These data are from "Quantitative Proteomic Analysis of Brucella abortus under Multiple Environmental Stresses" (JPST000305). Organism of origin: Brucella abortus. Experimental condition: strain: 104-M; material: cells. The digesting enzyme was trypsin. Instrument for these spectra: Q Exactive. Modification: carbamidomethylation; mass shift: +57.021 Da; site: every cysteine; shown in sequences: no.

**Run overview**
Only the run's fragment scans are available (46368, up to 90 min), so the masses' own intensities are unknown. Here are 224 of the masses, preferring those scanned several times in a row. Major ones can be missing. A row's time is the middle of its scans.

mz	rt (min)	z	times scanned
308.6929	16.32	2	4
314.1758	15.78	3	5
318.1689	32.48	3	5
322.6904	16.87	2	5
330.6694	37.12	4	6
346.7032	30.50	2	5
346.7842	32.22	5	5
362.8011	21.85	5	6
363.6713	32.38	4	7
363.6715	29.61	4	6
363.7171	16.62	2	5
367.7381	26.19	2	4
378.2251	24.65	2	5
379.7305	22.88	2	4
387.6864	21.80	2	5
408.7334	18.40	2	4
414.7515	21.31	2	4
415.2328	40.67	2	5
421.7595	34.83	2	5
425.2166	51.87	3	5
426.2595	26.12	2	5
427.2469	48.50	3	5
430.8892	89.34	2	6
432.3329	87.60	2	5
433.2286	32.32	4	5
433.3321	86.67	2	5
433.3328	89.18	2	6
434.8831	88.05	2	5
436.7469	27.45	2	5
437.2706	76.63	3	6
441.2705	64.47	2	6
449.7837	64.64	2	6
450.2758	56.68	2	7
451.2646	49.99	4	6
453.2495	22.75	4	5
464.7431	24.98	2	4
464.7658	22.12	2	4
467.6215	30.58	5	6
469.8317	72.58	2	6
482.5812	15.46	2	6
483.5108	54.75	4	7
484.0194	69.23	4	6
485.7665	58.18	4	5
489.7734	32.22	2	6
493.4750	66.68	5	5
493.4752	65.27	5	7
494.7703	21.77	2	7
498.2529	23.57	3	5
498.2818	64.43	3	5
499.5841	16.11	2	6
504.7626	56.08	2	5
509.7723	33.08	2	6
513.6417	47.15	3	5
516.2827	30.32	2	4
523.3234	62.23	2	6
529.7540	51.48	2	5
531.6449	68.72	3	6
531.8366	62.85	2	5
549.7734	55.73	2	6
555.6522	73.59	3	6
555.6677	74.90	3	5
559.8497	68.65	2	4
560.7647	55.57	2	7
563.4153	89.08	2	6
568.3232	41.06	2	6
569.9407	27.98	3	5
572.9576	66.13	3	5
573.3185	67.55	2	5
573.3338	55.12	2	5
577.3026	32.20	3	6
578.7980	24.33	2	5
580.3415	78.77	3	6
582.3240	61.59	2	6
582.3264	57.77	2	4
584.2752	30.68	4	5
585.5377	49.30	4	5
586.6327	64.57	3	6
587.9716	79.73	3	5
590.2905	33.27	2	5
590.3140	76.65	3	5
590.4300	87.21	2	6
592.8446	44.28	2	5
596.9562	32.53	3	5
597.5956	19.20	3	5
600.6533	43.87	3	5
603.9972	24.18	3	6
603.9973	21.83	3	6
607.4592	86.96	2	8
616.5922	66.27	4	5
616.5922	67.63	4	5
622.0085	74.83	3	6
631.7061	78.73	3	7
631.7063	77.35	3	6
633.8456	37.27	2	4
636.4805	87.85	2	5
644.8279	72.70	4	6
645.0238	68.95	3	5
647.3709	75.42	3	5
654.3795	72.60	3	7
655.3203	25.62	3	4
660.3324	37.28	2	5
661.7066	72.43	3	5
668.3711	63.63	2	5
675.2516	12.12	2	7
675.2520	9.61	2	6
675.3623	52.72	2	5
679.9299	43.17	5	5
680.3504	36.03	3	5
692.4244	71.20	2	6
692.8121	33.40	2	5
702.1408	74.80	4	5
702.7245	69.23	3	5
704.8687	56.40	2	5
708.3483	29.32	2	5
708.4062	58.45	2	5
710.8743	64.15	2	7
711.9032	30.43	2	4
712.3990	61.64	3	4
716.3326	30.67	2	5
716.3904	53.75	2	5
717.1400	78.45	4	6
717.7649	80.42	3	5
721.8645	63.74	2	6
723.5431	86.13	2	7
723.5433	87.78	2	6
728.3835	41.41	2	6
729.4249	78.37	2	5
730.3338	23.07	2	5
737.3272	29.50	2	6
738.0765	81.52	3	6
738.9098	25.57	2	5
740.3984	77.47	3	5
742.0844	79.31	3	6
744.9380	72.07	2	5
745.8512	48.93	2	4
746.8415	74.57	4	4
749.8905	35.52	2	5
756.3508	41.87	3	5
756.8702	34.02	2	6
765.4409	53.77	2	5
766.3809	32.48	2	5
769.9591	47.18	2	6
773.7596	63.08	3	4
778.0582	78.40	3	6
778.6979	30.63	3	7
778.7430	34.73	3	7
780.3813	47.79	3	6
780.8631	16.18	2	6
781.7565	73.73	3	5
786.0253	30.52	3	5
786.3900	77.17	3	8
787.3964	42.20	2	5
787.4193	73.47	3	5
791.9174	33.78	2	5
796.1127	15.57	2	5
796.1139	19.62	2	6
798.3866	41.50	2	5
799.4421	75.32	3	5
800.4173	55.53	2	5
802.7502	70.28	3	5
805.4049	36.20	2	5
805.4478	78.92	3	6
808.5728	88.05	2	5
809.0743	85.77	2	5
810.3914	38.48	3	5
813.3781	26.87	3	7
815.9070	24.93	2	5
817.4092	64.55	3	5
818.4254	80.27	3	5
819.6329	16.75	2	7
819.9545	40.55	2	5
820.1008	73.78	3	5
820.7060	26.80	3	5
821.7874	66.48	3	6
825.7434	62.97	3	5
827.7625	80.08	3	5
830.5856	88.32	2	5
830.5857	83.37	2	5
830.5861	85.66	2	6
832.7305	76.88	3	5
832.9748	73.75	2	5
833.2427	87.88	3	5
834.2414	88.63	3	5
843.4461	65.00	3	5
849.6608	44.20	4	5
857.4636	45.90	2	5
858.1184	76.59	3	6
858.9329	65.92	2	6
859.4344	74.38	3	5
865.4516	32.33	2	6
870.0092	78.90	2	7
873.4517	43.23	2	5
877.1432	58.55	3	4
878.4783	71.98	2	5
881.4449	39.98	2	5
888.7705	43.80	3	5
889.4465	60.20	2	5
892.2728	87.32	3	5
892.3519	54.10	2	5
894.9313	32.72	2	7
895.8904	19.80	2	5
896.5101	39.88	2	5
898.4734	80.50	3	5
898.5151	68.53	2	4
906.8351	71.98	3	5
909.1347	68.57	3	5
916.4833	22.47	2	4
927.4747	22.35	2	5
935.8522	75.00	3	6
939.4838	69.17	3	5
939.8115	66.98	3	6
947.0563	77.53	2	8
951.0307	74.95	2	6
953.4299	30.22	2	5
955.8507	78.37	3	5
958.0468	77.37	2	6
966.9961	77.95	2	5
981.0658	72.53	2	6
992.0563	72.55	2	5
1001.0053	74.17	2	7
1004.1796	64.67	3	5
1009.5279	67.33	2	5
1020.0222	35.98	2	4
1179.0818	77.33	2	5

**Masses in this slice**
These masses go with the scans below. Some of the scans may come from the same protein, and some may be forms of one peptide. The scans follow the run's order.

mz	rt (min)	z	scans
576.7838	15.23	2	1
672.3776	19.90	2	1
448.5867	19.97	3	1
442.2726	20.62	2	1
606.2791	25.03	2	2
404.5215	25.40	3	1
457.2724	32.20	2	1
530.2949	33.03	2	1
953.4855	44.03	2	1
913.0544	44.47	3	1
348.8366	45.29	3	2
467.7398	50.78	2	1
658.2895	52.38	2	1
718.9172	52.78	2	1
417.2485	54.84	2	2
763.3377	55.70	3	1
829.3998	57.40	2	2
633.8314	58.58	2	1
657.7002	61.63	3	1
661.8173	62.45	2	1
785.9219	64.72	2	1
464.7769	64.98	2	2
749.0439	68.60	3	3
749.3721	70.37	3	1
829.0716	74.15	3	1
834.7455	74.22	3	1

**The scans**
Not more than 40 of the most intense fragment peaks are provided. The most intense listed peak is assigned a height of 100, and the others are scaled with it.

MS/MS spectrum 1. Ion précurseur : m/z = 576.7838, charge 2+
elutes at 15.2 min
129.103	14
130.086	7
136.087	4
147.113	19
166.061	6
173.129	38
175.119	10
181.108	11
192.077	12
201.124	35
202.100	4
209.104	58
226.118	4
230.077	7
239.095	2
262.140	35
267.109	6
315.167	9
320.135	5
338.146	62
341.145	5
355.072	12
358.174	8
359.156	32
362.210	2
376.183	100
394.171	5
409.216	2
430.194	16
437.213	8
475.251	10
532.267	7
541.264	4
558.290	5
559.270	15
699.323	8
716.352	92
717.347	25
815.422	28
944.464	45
Annotated peaks: y1 (175.119) | y6 (716.352) | y7 (815.422) | y8 (944.464) | y9^2 (541.264) | b2 (209.104) | b3 (338.146) | b4 (437.213) | y6-NH3 (699.323) | b3-H2O (320.135) | a2 (181.108) | HE internal (267.109)
Hits:
1. AHEVPVANCR | secure

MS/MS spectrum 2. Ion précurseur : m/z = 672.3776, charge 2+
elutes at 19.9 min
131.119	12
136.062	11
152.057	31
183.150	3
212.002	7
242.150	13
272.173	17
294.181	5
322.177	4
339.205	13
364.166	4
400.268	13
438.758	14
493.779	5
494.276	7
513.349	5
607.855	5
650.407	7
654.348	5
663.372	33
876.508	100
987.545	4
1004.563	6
Annotated peaks: y2 (272.173) | y3 (400.268) | y4 (513.349) | y5 (650.407) | y7 (876.508) | y7^2 (438.758) | y8 (1004.563) | y10^2 (607.855) | y8-NH3 (987.545) | y8-H2O^2 (493.779) | y8-NH3^2 (494.276) | b3-H2O (322.177) | prec-H2O^2 (663.372) | LQ internal (242.150) | PLQ internal (339.205)
Hits:
1. EPLQPEHIKPR | secure

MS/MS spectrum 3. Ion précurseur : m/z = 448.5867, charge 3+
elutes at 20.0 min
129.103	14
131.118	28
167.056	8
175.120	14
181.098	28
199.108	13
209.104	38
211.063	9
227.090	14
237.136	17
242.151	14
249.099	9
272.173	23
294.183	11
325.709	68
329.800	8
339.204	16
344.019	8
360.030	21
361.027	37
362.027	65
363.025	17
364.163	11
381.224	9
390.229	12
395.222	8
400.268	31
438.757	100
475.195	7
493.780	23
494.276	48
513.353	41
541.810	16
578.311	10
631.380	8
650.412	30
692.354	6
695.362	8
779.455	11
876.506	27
Same neutral mass as scan 2, at another charge and at about the same time. Shared peaks include scan 2's y2, y3, y4, y5, y7 and y7^2.
Annotated peaks: y1 (175.120) | y2 (272.173) | y3 (400.268) | y4 (513.353) | y5 (650.412) | y5^2 (325.709) | y6 (779.455) | y6^2 (390.229) | y7 (876.506) | y7^2 (438.757) | y6-H2O^2 (381.224) | y8-H2O^2 (493.780) | y8-NH3^2 (494.276) | a2 (199.108) | LQ internal (242.151) | PLQ internal (339.204) | PEH internal (364.163)
Hits:
1. EPLQPEHIKPR | secure

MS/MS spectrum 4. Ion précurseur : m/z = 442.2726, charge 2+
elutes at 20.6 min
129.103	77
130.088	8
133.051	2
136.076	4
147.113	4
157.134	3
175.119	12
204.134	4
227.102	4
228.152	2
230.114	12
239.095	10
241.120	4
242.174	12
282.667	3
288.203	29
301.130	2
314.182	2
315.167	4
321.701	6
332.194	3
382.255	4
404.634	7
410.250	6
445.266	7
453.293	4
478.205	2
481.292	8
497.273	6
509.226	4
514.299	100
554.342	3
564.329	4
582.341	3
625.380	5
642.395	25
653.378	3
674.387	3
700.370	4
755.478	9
Annotated peaks: y1 (175.119) | y2 (288.203) | y4 (514.299) | y5 (642.395) | y5^2 (321.701) | y6 (755.478) | y4-NH3 (497.273) | PE internal (227.102)
Hits:
1. GALKPELR | secure
Probable co-eluting peptide: RPGVATATQLQGK/3 at m/z 442.92, with y1 (147.113) | y2 (204.134) | y3 (332.194) | b4 (410.250) | b5 (481.292) | b6 (582.341) | b7 (653.378) | y6 (674.387)

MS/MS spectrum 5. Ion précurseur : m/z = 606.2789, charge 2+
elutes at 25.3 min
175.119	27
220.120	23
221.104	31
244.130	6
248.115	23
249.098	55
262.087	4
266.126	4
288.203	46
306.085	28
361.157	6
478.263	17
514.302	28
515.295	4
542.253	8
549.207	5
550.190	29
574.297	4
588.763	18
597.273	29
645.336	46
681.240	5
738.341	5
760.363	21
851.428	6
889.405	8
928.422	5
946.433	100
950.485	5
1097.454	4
Annotated peaks: y1 (175.119) | y2 (288.203) | y4 (514.302) | y5 (645.336) | y6 (760.363) | y7 (889.405) | y8 (946.433) | y9^2 (542.253) | b2 (266.126) | y8-H2O (928.422) | b2-H2O (248.115) | b2-NH3 (249.098) | b5-H2O (549.207) | b5-NH3 (550.190) | b6-NH3 (681.240) | prec-H2O^2 (597.273)
Hits:
1. QHGEDMPEIR | secure

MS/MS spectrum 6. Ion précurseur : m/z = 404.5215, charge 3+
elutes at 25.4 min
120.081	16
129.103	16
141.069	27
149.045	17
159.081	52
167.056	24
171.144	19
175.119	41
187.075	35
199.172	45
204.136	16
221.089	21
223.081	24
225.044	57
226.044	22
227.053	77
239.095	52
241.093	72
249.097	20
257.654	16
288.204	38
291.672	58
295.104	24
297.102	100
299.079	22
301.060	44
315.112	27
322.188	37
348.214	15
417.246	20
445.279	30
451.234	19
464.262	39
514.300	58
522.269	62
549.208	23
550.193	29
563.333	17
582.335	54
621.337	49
Same neutral mass as scan 5, at another charge and at about the same time. The peaks in common include scan 5's y1, y2 and y4.
Annotated peaks: y1 (175.119) | y2 (288.204) | y3 (417.246) | y4 (514.300) | y4^2 (257.654) | b2-NH3 (249.097) | b5-H2O (549.208) | b5-NH3 (550.193)
Hits:
1. QHGEDMPEIR | probable

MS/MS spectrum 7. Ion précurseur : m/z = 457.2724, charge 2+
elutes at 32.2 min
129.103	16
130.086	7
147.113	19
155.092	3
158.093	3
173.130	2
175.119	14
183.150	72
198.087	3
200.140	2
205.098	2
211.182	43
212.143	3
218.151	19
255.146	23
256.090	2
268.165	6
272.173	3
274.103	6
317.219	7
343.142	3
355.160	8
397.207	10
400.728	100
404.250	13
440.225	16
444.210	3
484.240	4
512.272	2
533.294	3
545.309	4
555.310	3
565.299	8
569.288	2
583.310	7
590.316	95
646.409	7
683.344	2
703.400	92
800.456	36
Annotated peaks: y1 (147.113) | y2 (218.151) | y3 (317.219) | y4 (404.250) | y5 (533.294) | y6 (590.316) | y7 (703.400) | y8 (800.456) | y8^2 (400.728) | y1-H2O (129.103) | y1-NH3 (130.086) | y2-H2O (200.140) | a2 (183.150) | PLG internal (268.165) | GES internal (274.103) | PLGE internal (397.207) | PLGES internal (484.240) | PLGESV internal (583.310)
Hits:
1. LPLGESVAK | secure

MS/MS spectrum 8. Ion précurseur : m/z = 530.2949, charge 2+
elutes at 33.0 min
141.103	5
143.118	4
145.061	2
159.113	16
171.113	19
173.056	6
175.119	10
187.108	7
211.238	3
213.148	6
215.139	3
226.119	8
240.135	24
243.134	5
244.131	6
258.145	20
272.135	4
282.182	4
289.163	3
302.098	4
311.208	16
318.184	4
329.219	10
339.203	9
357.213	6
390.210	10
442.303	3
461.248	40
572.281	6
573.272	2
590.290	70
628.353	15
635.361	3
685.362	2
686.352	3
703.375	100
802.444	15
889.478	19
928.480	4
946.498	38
Annotated peaks: y1 (175.119) | y2 (289.163) | y3 (390.210) | y4 (461.248) | y5 (590.290) | y6 (703.375) | y7 (802.444) | y8 (889.478) | y9 (946.498) | b2 (171.113) | b3 (258.145) | b4 (357.213) | y2-NH3 (272.135) | y5-H2O (572.281) | y6-H2O (685.362) | y6-NH3 (686.352) | y9-H2O (928.480) | b3-H2O (240.135) | b4-H2O (339.203) | a2 (143.118) | a4 (329.219) | GS internal (145.061) | SV-CO internal (159.113) | SV internal (187.108) | LE-CO internal (215.139) | GSV-H2O internal (226.119) | LE internal (243.134) | GSV internal (244.131)
Hits:
1. LGSVLEATNR | secure

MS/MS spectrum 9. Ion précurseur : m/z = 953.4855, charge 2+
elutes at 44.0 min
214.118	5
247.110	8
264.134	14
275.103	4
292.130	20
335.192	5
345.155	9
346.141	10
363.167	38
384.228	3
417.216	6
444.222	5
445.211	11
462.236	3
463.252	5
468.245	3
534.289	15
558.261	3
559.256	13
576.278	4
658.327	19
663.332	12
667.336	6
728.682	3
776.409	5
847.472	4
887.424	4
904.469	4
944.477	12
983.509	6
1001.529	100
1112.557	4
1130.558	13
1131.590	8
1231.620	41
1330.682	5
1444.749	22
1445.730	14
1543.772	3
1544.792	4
Annotated peaks: y3 (335.192) | y4 (463.252) | y5 (534.289) | y6 (663.332) | y9 (904.469) | y10 (1001.529) | y12 (1231.620) | y13 (1330.682) | b2 (292.130) | b3 (363.167) | b4 (462.236) | b5 (576.278) | b11 (1130.558) | y10-H2O (983.509) | b2-NH3 (275.103) | b3-H2O (345.155) | b3-NH3 (346.141) | b4-H2O (444.222) | b4-NH3 (445.211) | b5-NH3 (559.256) | b6-NH3 (658.327) | b8-H2O (887.424) | a2 (264.134) | prec-H2O^2 (944.477) | VN internal (214.118) | PGAIE internal (468.245)
Hits:
1. QYAVNVTEPGAIEAQSTK | secure

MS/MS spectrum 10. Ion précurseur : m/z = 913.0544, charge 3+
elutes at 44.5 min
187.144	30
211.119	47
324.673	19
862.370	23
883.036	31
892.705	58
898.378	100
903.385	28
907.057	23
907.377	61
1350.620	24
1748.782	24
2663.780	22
Annotated peaks: none
Hits: no confident match

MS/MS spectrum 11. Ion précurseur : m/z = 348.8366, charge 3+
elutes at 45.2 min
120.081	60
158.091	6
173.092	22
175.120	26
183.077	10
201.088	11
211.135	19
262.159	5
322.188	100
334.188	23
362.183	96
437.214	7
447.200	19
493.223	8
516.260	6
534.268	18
Annotated peaks: y1 (175.120) | y2 (322.188) | y3 (437.214) | y4 (534.268) | y1-NH3 (158.091) | y4-H2O (516.260) | b3-H2O (362.183) | b4-H2O (493.223) | F immonium (120.081)
Hits:
1. ELHMPDFR | secure

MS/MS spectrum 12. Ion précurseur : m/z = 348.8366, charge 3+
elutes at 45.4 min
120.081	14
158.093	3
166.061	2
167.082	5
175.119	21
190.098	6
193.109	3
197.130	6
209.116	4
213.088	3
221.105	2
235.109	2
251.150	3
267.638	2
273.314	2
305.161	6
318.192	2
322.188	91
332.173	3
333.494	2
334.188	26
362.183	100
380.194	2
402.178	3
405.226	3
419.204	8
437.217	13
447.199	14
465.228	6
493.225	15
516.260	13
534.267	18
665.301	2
The same precursor as scan 11 and at about the same time. Shared peaks include scan 11's y1, y2, y3 and y4.
Annotated peaks: y1 (175.119) | y2 (322.188) | y3 (437.217) | y4 (534.267) | y4^2 (267.638) | b3 (380.194) | y1-NH3 (158.093) | y2-NH3 (305.161) | y3-H2O (419.204) | y4-H2O (516.260) | b3-H2O (362.183) | b4-H2O (493.225) | PD internal (213.088) | LH internal (251.150) | F immonium (120.081)
Hits:
1. ELHMPDFR | secure

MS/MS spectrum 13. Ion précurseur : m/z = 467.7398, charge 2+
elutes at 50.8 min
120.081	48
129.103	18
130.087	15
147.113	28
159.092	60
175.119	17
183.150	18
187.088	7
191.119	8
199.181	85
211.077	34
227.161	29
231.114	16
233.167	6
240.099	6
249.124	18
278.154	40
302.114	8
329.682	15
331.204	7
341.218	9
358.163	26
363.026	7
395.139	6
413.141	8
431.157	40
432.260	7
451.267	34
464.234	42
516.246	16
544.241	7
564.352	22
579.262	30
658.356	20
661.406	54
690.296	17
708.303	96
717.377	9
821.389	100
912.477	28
Annotated peaks: y1 (147.113) | y2 (278.154) | y3 (464.234) | y4 (579.262) | y5 (708.303) | y6 (821.389) | y1-H2O (129.103) | y1-NH3 (130.087) | y5-H2O (690.296) | a2 (199.181) | DW internal (302.114) | LED internal (358.163) | EDW internal (431.157) | LEDW internal (544.241) | W immonium (159.092)
Hits:
1. ILEDWMK | secure

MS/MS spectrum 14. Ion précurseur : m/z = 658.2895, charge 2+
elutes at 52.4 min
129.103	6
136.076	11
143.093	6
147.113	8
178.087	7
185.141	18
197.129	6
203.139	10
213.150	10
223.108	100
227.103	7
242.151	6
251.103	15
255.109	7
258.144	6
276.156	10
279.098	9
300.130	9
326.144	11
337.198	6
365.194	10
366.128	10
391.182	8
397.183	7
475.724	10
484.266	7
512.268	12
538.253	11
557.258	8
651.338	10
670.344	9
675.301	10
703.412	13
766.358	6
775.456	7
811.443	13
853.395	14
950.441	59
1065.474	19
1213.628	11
Annotated peaks: y1 (147.113) | y2 (276.156) | y3 (391.182) | y4 (538.253) | y5 (651.338) | y6 (766.358) | y7 (853.395) | y8 (950.441) | y8^2 (475.724) | y9 (1065.474) | b2 (251.103) | b3 (366.128) | y1-H2O (129.103) | y2-H2O (258.144) | a2 (223.108) | YD internal (279.098) | PSDLFD internal (675.301) | Y immonium (136.076)
Hits:
1. SYDPSDLFDEK | secure

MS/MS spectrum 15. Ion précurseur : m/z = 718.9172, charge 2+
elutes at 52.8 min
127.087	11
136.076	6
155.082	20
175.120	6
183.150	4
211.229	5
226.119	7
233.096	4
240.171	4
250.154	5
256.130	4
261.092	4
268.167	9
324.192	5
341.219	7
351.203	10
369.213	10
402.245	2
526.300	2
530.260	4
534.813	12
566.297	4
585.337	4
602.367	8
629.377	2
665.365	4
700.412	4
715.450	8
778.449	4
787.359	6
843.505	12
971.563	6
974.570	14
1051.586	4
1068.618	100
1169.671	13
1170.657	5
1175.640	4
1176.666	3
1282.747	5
Annotated peaks: y1 (175.120) | y3 (402.245) | y5 (602.367) | y6 (715.450) | y7 (843.505) | y8 (971.563) | y9 (1068.618) | y9^2 (534.813) | y10 (1169.671) | y10^2 (585.337) | y11 (1282.747) | b2 (155.082) | b3 (268.167) | b4 (369.213) | y9-NH3 (1051.586) | y9-NH3^2 (526.300) | b3-H2O (250.154) | b4-H2O (351.203) | a2 (127.087) | a3 (240.171) | a4 (341.219) | PQ internal (226.119) | PLTPQQ internal (665.365)
Hits:
1. GPLTPQQLSLINR | secure

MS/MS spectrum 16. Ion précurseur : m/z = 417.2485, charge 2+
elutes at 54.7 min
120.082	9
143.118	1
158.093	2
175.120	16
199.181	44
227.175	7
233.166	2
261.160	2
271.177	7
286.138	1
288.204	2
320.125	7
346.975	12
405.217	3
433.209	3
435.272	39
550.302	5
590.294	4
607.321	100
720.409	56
Annotated peaks: y1 (175.120) | y2 (288.204) | y3 (435.272) | y4 (550.302) | y5 (607.321) | y6 (720.409) | b2 (227.175) | y1-NH3 (158.093) | y2-NH3 (271.177) | y5-NH3 (590.294) | a2 (199.181) | FL-CO internal (233.166) | FL internal (261.160) | LGD internal (286.138) | GDF internal (320.125) | LGDF internal (433.209) | F immonium (120.082)
Hits:
1. ILGDFLR | secure

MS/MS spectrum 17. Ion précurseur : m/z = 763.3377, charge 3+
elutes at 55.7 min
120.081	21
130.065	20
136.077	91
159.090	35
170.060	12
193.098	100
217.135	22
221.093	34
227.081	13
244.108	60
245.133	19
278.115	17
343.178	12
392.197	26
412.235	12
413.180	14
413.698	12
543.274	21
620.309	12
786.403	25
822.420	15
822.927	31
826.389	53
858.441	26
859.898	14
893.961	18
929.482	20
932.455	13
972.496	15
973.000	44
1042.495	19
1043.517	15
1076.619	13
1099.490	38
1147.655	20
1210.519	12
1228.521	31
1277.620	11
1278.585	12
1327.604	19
Annotated peaks: y3 (412.235) | y4 (543.274) | y7 (826.389) | y7^2 (413.698) | y10 (1099.490) | y11 (1228.521) | y12 (1327.604) | y15^2 (859.898) | b2 (221.093) | b3 (278.115) | y11-H2O (1210.519) | a2 (193.098) | PFF internal (392.197) | PFFVE internal (620.309) | F immonium (120.081) | Y immonium (136.077)
Hits:
1. GYGYEPFFVEGSEPADMHQK | probable

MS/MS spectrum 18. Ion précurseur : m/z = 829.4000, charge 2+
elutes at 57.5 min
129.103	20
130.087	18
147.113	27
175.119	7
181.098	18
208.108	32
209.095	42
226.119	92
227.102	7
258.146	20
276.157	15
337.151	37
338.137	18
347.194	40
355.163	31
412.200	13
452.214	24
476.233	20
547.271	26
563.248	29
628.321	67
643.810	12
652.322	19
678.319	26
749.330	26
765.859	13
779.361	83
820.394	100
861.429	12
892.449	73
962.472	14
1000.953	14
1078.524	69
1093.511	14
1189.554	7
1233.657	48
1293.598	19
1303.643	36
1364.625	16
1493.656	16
Annotated peaks: y1 (147.113) | y2 (276.157) | y3 (347.194) | y4 (476.233) | y5 (547.271) | y6 (678.319) | y7 (779.361) | y8 (892.449) | y9 (1078.524) | y11 (1303.643) | y11^2 (652.322) | b2 (226.119) | b3 (355.163) | b4 (452.214) | y1-H2O (129.103) | y1-NH3 (130.087) | y2-H2O (258.146) | y10-NH3 (1189.554) | y11-NH3^2 (643.810) | b2-H2O (208.108) | b2-NH3 (209.095) | b3-H2O (337.151) | b3-NH3 (338.137) | b5-NH3 (563.248) | b6-NH3 (749.330) | b7-H2O (861.429) | b8-H2O (962.472) | b9-H2O (1093.511) | b11-H2O (1293.598) | b12-H2O (1364.625) | b13-H2O (1493.656) | prec-H2O^2 (820.394) | PE internal (227.102) | PQW internal (412.200)
Hits:
1. QPEPQWLTMAEAEK | secure

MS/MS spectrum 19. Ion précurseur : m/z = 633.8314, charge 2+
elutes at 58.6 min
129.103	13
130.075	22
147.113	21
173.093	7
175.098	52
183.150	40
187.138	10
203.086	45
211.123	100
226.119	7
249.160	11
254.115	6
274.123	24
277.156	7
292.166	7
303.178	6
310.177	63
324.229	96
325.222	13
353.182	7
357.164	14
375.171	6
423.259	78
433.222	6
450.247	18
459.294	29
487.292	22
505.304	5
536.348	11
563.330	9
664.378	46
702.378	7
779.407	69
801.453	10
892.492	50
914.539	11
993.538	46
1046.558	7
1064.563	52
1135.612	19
Annotated peaks: y2 (303.178) | y3 (450.247) | y4 (563.330) | y5 (664.378) | y6 (779.407) | y7 (892.492) | y8 (993.538) | y10 (1135.612) | b2 (203.086) | b3 (274.123) | b4 (375.171) | y3-NH3 (433.222) | y9-H2O (1046.558)
Hits:
1. MAATLDTIFQR | secure

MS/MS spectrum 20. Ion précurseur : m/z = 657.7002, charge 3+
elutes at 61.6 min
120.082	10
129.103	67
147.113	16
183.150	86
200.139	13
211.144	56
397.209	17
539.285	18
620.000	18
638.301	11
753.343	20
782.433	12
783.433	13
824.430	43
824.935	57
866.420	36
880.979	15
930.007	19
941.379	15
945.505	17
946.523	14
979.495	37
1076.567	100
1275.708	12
Annotated peaks: y1 (147.113) | y6 (753.343) | y7 (866.420) | y8 (979.495) | y9 (1076.567) | y11 (1275.708) | y15^2 (824.430) | y16^2 (880.979) | y17^3 (620.000) | b2 (211.144) | y1-H2O (129.103) | a2 (183.150) | AK internal (200.139) | PLGE internal (397.209) | F immonium (120.082) | y15^2 13C (824.935)
Hits:
1. LPLGESVAKPLIDNFTEK | probable

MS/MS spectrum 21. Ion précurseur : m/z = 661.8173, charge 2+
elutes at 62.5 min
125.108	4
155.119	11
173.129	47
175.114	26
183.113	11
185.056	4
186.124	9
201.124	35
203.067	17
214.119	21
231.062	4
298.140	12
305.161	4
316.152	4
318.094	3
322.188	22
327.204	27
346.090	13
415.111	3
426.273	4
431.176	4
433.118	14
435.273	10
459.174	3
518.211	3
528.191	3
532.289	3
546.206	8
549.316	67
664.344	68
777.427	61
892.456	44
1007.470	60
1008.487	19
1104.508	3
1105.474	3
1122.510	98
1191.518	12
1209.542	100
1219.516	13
Annotated peaks: y2 (322.188) | y3 (435.273) | y4 (549.316) | y5 (664.344) | y6 (777.427) | y7 (892.456) | y9 (1122.510) | y10 (1209.542) | b2 (201.124) | b3 (316.152) | b4 (431.176) | b5 (546.206) | y2-NH3 (305.161) | y4-NH3 (532.289) | y9-H2O (1104.508) | y9-NH3 (1105.474) | b2-H2O (183.113) | b3-H2O (298.140) | b5-H2O (528.191) | a2 (173.129) | a5 (518.211) | SD-H2O internal (185.056) | SD internal (203.067) | DD internal (231.062) | SDD internal (318.094) | DDD internal (346.090) | DDDL internal (459.174)
Hits:
1. LSDDDLDNLFR | secure

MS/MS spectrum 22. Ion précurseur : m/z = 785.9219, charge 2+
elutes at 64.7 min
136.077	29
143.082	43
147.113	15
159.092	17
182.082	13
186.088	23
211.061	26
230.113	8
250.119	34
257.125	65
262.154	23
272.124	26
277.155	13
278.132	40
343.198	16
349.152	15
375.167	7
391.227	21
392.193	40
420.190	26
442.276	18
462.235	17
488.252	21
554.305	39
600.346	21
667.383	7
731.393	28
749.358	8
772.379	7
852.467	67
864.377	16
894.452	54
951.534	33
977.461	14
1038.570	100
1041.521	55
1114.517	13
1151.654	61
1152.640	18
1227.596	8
Annotated peaks: y1 (147.113) | y4 (554.305) | y5 (667.383) | y7 (852.467) | y8 (951.534) | y9 (1038.570) | y10 (1151.654) | b2 (143.082) | b3 (257.125) | b4 (420.190) | a4 (392.193) | AN internal (186.088) | YL internal (277.155) | ANY internal (349.152) | ANYL internal (462.235) | Y immonium (136.077)
Hits:
1. AANYLSVGQIYLMK | secure

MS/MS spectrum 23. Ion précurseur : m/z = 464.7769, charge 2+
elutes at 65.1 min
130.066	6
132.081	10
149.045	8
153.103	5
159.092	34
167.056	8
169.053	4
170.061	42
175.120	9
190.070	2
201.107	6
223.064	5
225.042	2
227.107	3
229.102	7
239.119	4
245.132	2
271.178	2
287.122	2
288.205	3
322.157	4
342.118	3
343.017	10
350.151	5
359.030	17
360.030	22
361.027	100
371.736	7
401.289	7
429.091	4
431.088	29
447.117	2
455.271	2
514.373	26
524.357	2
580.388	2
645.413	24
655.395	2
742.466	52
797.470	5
Annotated peaks: y1 (175.120) | y2 (288.205) | y3 (401.289) | y4 (514.373) | y5 (645.413) | y6 (742.466) | y6^2 (371.736) | y2-NH3 (271.178) | PMII internal (455.271) | W immonium (159.092)
Hits:
1. WPMIILR | secure

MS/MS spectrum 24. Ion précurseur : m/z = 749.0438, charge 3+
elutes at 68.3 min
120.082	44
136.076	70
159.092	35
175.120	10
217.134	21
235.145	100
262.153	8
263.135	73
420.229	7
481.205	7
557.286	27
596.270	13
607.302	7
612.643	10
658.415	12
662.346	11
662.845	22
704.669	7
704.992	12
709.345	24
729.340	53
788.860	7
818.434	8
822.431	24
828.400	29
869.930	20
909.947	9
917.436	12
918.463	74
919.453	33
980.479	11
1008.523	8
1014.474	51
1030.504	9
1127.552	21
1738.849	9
Annotated peaks: y3 (420.229) | y4 (557.286) | y6 (729.340) | y7 (828.400) | y8 (1014.474) | y9 (1127.552) | y15 (1738.849) | y15^2 (869.930) | y16^2 (918.463) | y16^3 (612.643) | b2 (263.135) | y11-H2O^2 (662.346) | y11-NH3^2 (662.845) | y16-NH3^2 (909.947) | a2 (235.145) | F immonium (120.082) | Y immonium (136.076) | W immonium (159.092)
Hits:
1. VYFPPDANTLLWVGDHCLK | secure

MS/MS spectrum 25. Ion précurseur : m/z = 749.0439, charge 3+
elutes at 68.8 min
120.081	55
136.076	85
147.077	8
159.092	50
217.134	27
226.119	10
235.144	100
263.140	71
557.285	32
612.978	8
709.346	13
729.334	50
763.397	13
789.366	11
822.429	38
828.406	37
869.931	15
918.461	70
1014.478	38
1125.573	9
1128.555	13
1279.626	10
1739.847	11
The same precursor as scan 24 and at about the same time. Shared peaks include scan 24's b2, y4, y6, y7, y8, y15^2 and y16^2.
Annotated peaks: y4 (557.285) | y6 (729.334) | y7 (828.406) | y8 (1014.478) | y15^2 (869.931) | y16^2 (918.461) | b2 (263.140) | a2 (235.144) | F immonium (120.081) | Y immonium (136.076) | W immonium (159.092)
Hits:
1. VYFPPDANTLLWVGDHCLK | probable

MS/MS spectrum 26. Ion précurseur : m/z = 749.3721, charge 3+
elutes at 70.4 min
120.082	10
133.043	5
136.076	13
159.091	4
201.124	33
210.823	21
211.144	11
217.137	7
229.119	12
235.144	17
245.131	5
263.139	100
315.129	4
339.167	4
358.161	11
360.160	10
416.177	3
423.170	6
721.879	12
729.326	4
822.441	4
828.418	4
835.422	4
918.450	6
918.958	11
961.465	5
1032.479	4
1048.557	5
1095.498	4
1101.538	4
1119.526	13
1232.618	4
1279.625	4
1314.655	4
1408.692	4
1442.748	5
Compared with scan 25, the neutral mass is about 0.98 Da heavier. The peaks in common include scan 25's b2, y6 and y7. Moved by the same mass, divided by the ion's charge: that scan's y16^2 to 918.958.
Annotated peaks: y6 (729.326) | y7 (828.418) | y16^2 (918.958) | b2 (263.139) | b10 (1119.526) | b11 (1232.618) | b2-H2O (245.131) | b10-H2O (1101.538) | a2 (235.144) | F immonium (120.082) | C(cam) immonium (133.043) | Y immonium (136.076) | W immonium (159.091)
Hits:
1. VYFPPDAN(+0.98)TLLWVGDHCLK | uncertain

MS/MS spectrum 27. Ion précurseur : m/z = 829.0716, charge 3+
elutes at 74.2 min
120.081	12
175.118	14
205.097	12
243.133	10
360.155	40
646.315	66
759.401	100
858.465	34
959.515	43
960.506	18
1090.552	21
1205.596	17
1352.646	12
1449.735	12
Annotated peaks: y1 (175.118) | y5 (646.315) | y6 (759.401) | y7 (858.465) | y8 (959.515) | y9 (1090.552) | y10 (1205.596) | y11 (1352.646) | b2 (205.097) | IE internal (243.133) | PFD internal (360.155) | F immonium (120.081)
Hits:
1. GFIEQGTTTTPFDMTVLNELDR | probable

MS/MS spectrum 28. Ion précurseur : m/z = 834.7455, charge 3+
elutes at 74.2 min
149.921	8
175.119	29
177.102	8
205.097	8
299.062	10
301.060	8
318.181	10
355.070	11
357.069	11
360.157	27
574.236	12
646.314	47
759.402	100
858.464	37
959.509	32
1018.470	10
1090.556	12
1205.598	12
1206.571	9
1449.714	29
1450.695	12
Annotated peaks: y1 (175.119) | y5 (646.314) | y6 (759.402) | y7 (858.464) | y8 (959.509) | y9 (1090.556) | y10 (1205.598) | b2 (205.097) | b3 (318.181) | b10-H2O (1018.470) | a2 (177.102)
Hits:
1. GFIEQGTTTTP(+15.99)FDMTVLNELDR selected as M+1 | uncertain
2. GFIEQGTTTTPFDM(+15.99)TVLNELDR selected as M+1 | uncertain

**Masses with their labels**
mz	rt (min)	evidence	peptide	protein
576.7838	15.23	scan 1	AHEVPVANCR	BAB2_0836
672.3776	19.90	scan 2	EPLQPEHIKPR	BAB2_0836
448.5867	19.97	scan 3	EPLQPEHIKPR	BAB2_0836
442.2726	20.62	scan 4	GALKPELR	BAB2_0836
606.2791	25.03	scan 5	QHGEDMPEIR	BAB2_0836
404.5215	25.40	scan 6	QHGEDMPEIR	BAB2_0836
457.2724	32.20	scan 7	LPLGESVAK	BAB2_0836
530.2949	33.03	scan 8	LGSVLEATNR	BAB2_0836
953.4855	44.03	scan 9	QYAVNVTEPGAIEAQSTK	BAB2_0836
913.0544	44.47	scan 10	unknown	-
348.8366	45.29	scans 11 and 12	ELHMPDFR	BAB2_0836
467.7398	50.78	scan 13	ILEDWMK	BAB2_0836
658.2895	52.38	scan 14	SYDPSDLFDEK	BAB2_0836
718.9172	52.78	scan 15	GPLTPQQLSLINR	BAB2_0836
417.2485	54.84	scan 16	ILGDFLR	BAB2_0836
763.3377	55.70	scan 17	GYGYEPFFVEGSEPADMHQK	BAB2_0836
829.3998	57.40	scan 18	QPEPQWLTMAEAEK	BAB2_0836
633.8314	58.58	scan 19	MAATLDTIFQR	BAB2_0836
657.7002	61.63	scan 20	LPLGESVAKPLIDNFTEK	BAB2_0836
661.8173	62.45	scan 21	LSDDDLDNLFR	BAB2_0836
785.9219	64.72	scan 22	AANYLSVGQIYLMK	BAB2_0836
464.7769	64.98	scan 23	WPMIILR	BAB2_0836
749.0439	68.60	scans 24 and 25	VYFPPDANTLLWVGDHCLK	BAB2_0836
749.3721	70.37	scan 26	VYFPPDAN(+0.98)TLLWVGDHCLK (uncertain)	BAB2_0836, if the peptide is right
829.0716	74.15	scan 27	GFIEQGTTTTPFDMTVLNELDR	BAB2_0836
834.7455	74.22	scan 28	GFIEQGTTTTP(+15.99)FDMTVLNELDR selected as M+1 (site uncertain)	BAB2_0836

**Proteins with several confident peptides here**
- Scans 1, 2, 3, 4, 5, 6, 7, 8, 9, 11, 12, 13, 14, 15, 16, 17, 18, 19, 20, 21, 22, 23, 24, 25, 27 and 28: 21 peptides of Probable phosphoketolase (BAB2_0836, Q2YK44). These scans cover residues 5-17, 21-34, 40-50, 218-259, 277-283, 305-314, 322-347, 371-403, 428-437, 554-572, 585-598, 713-734, 745-762 and 772-781 of its 789 residues. Scan 26 may belong here too.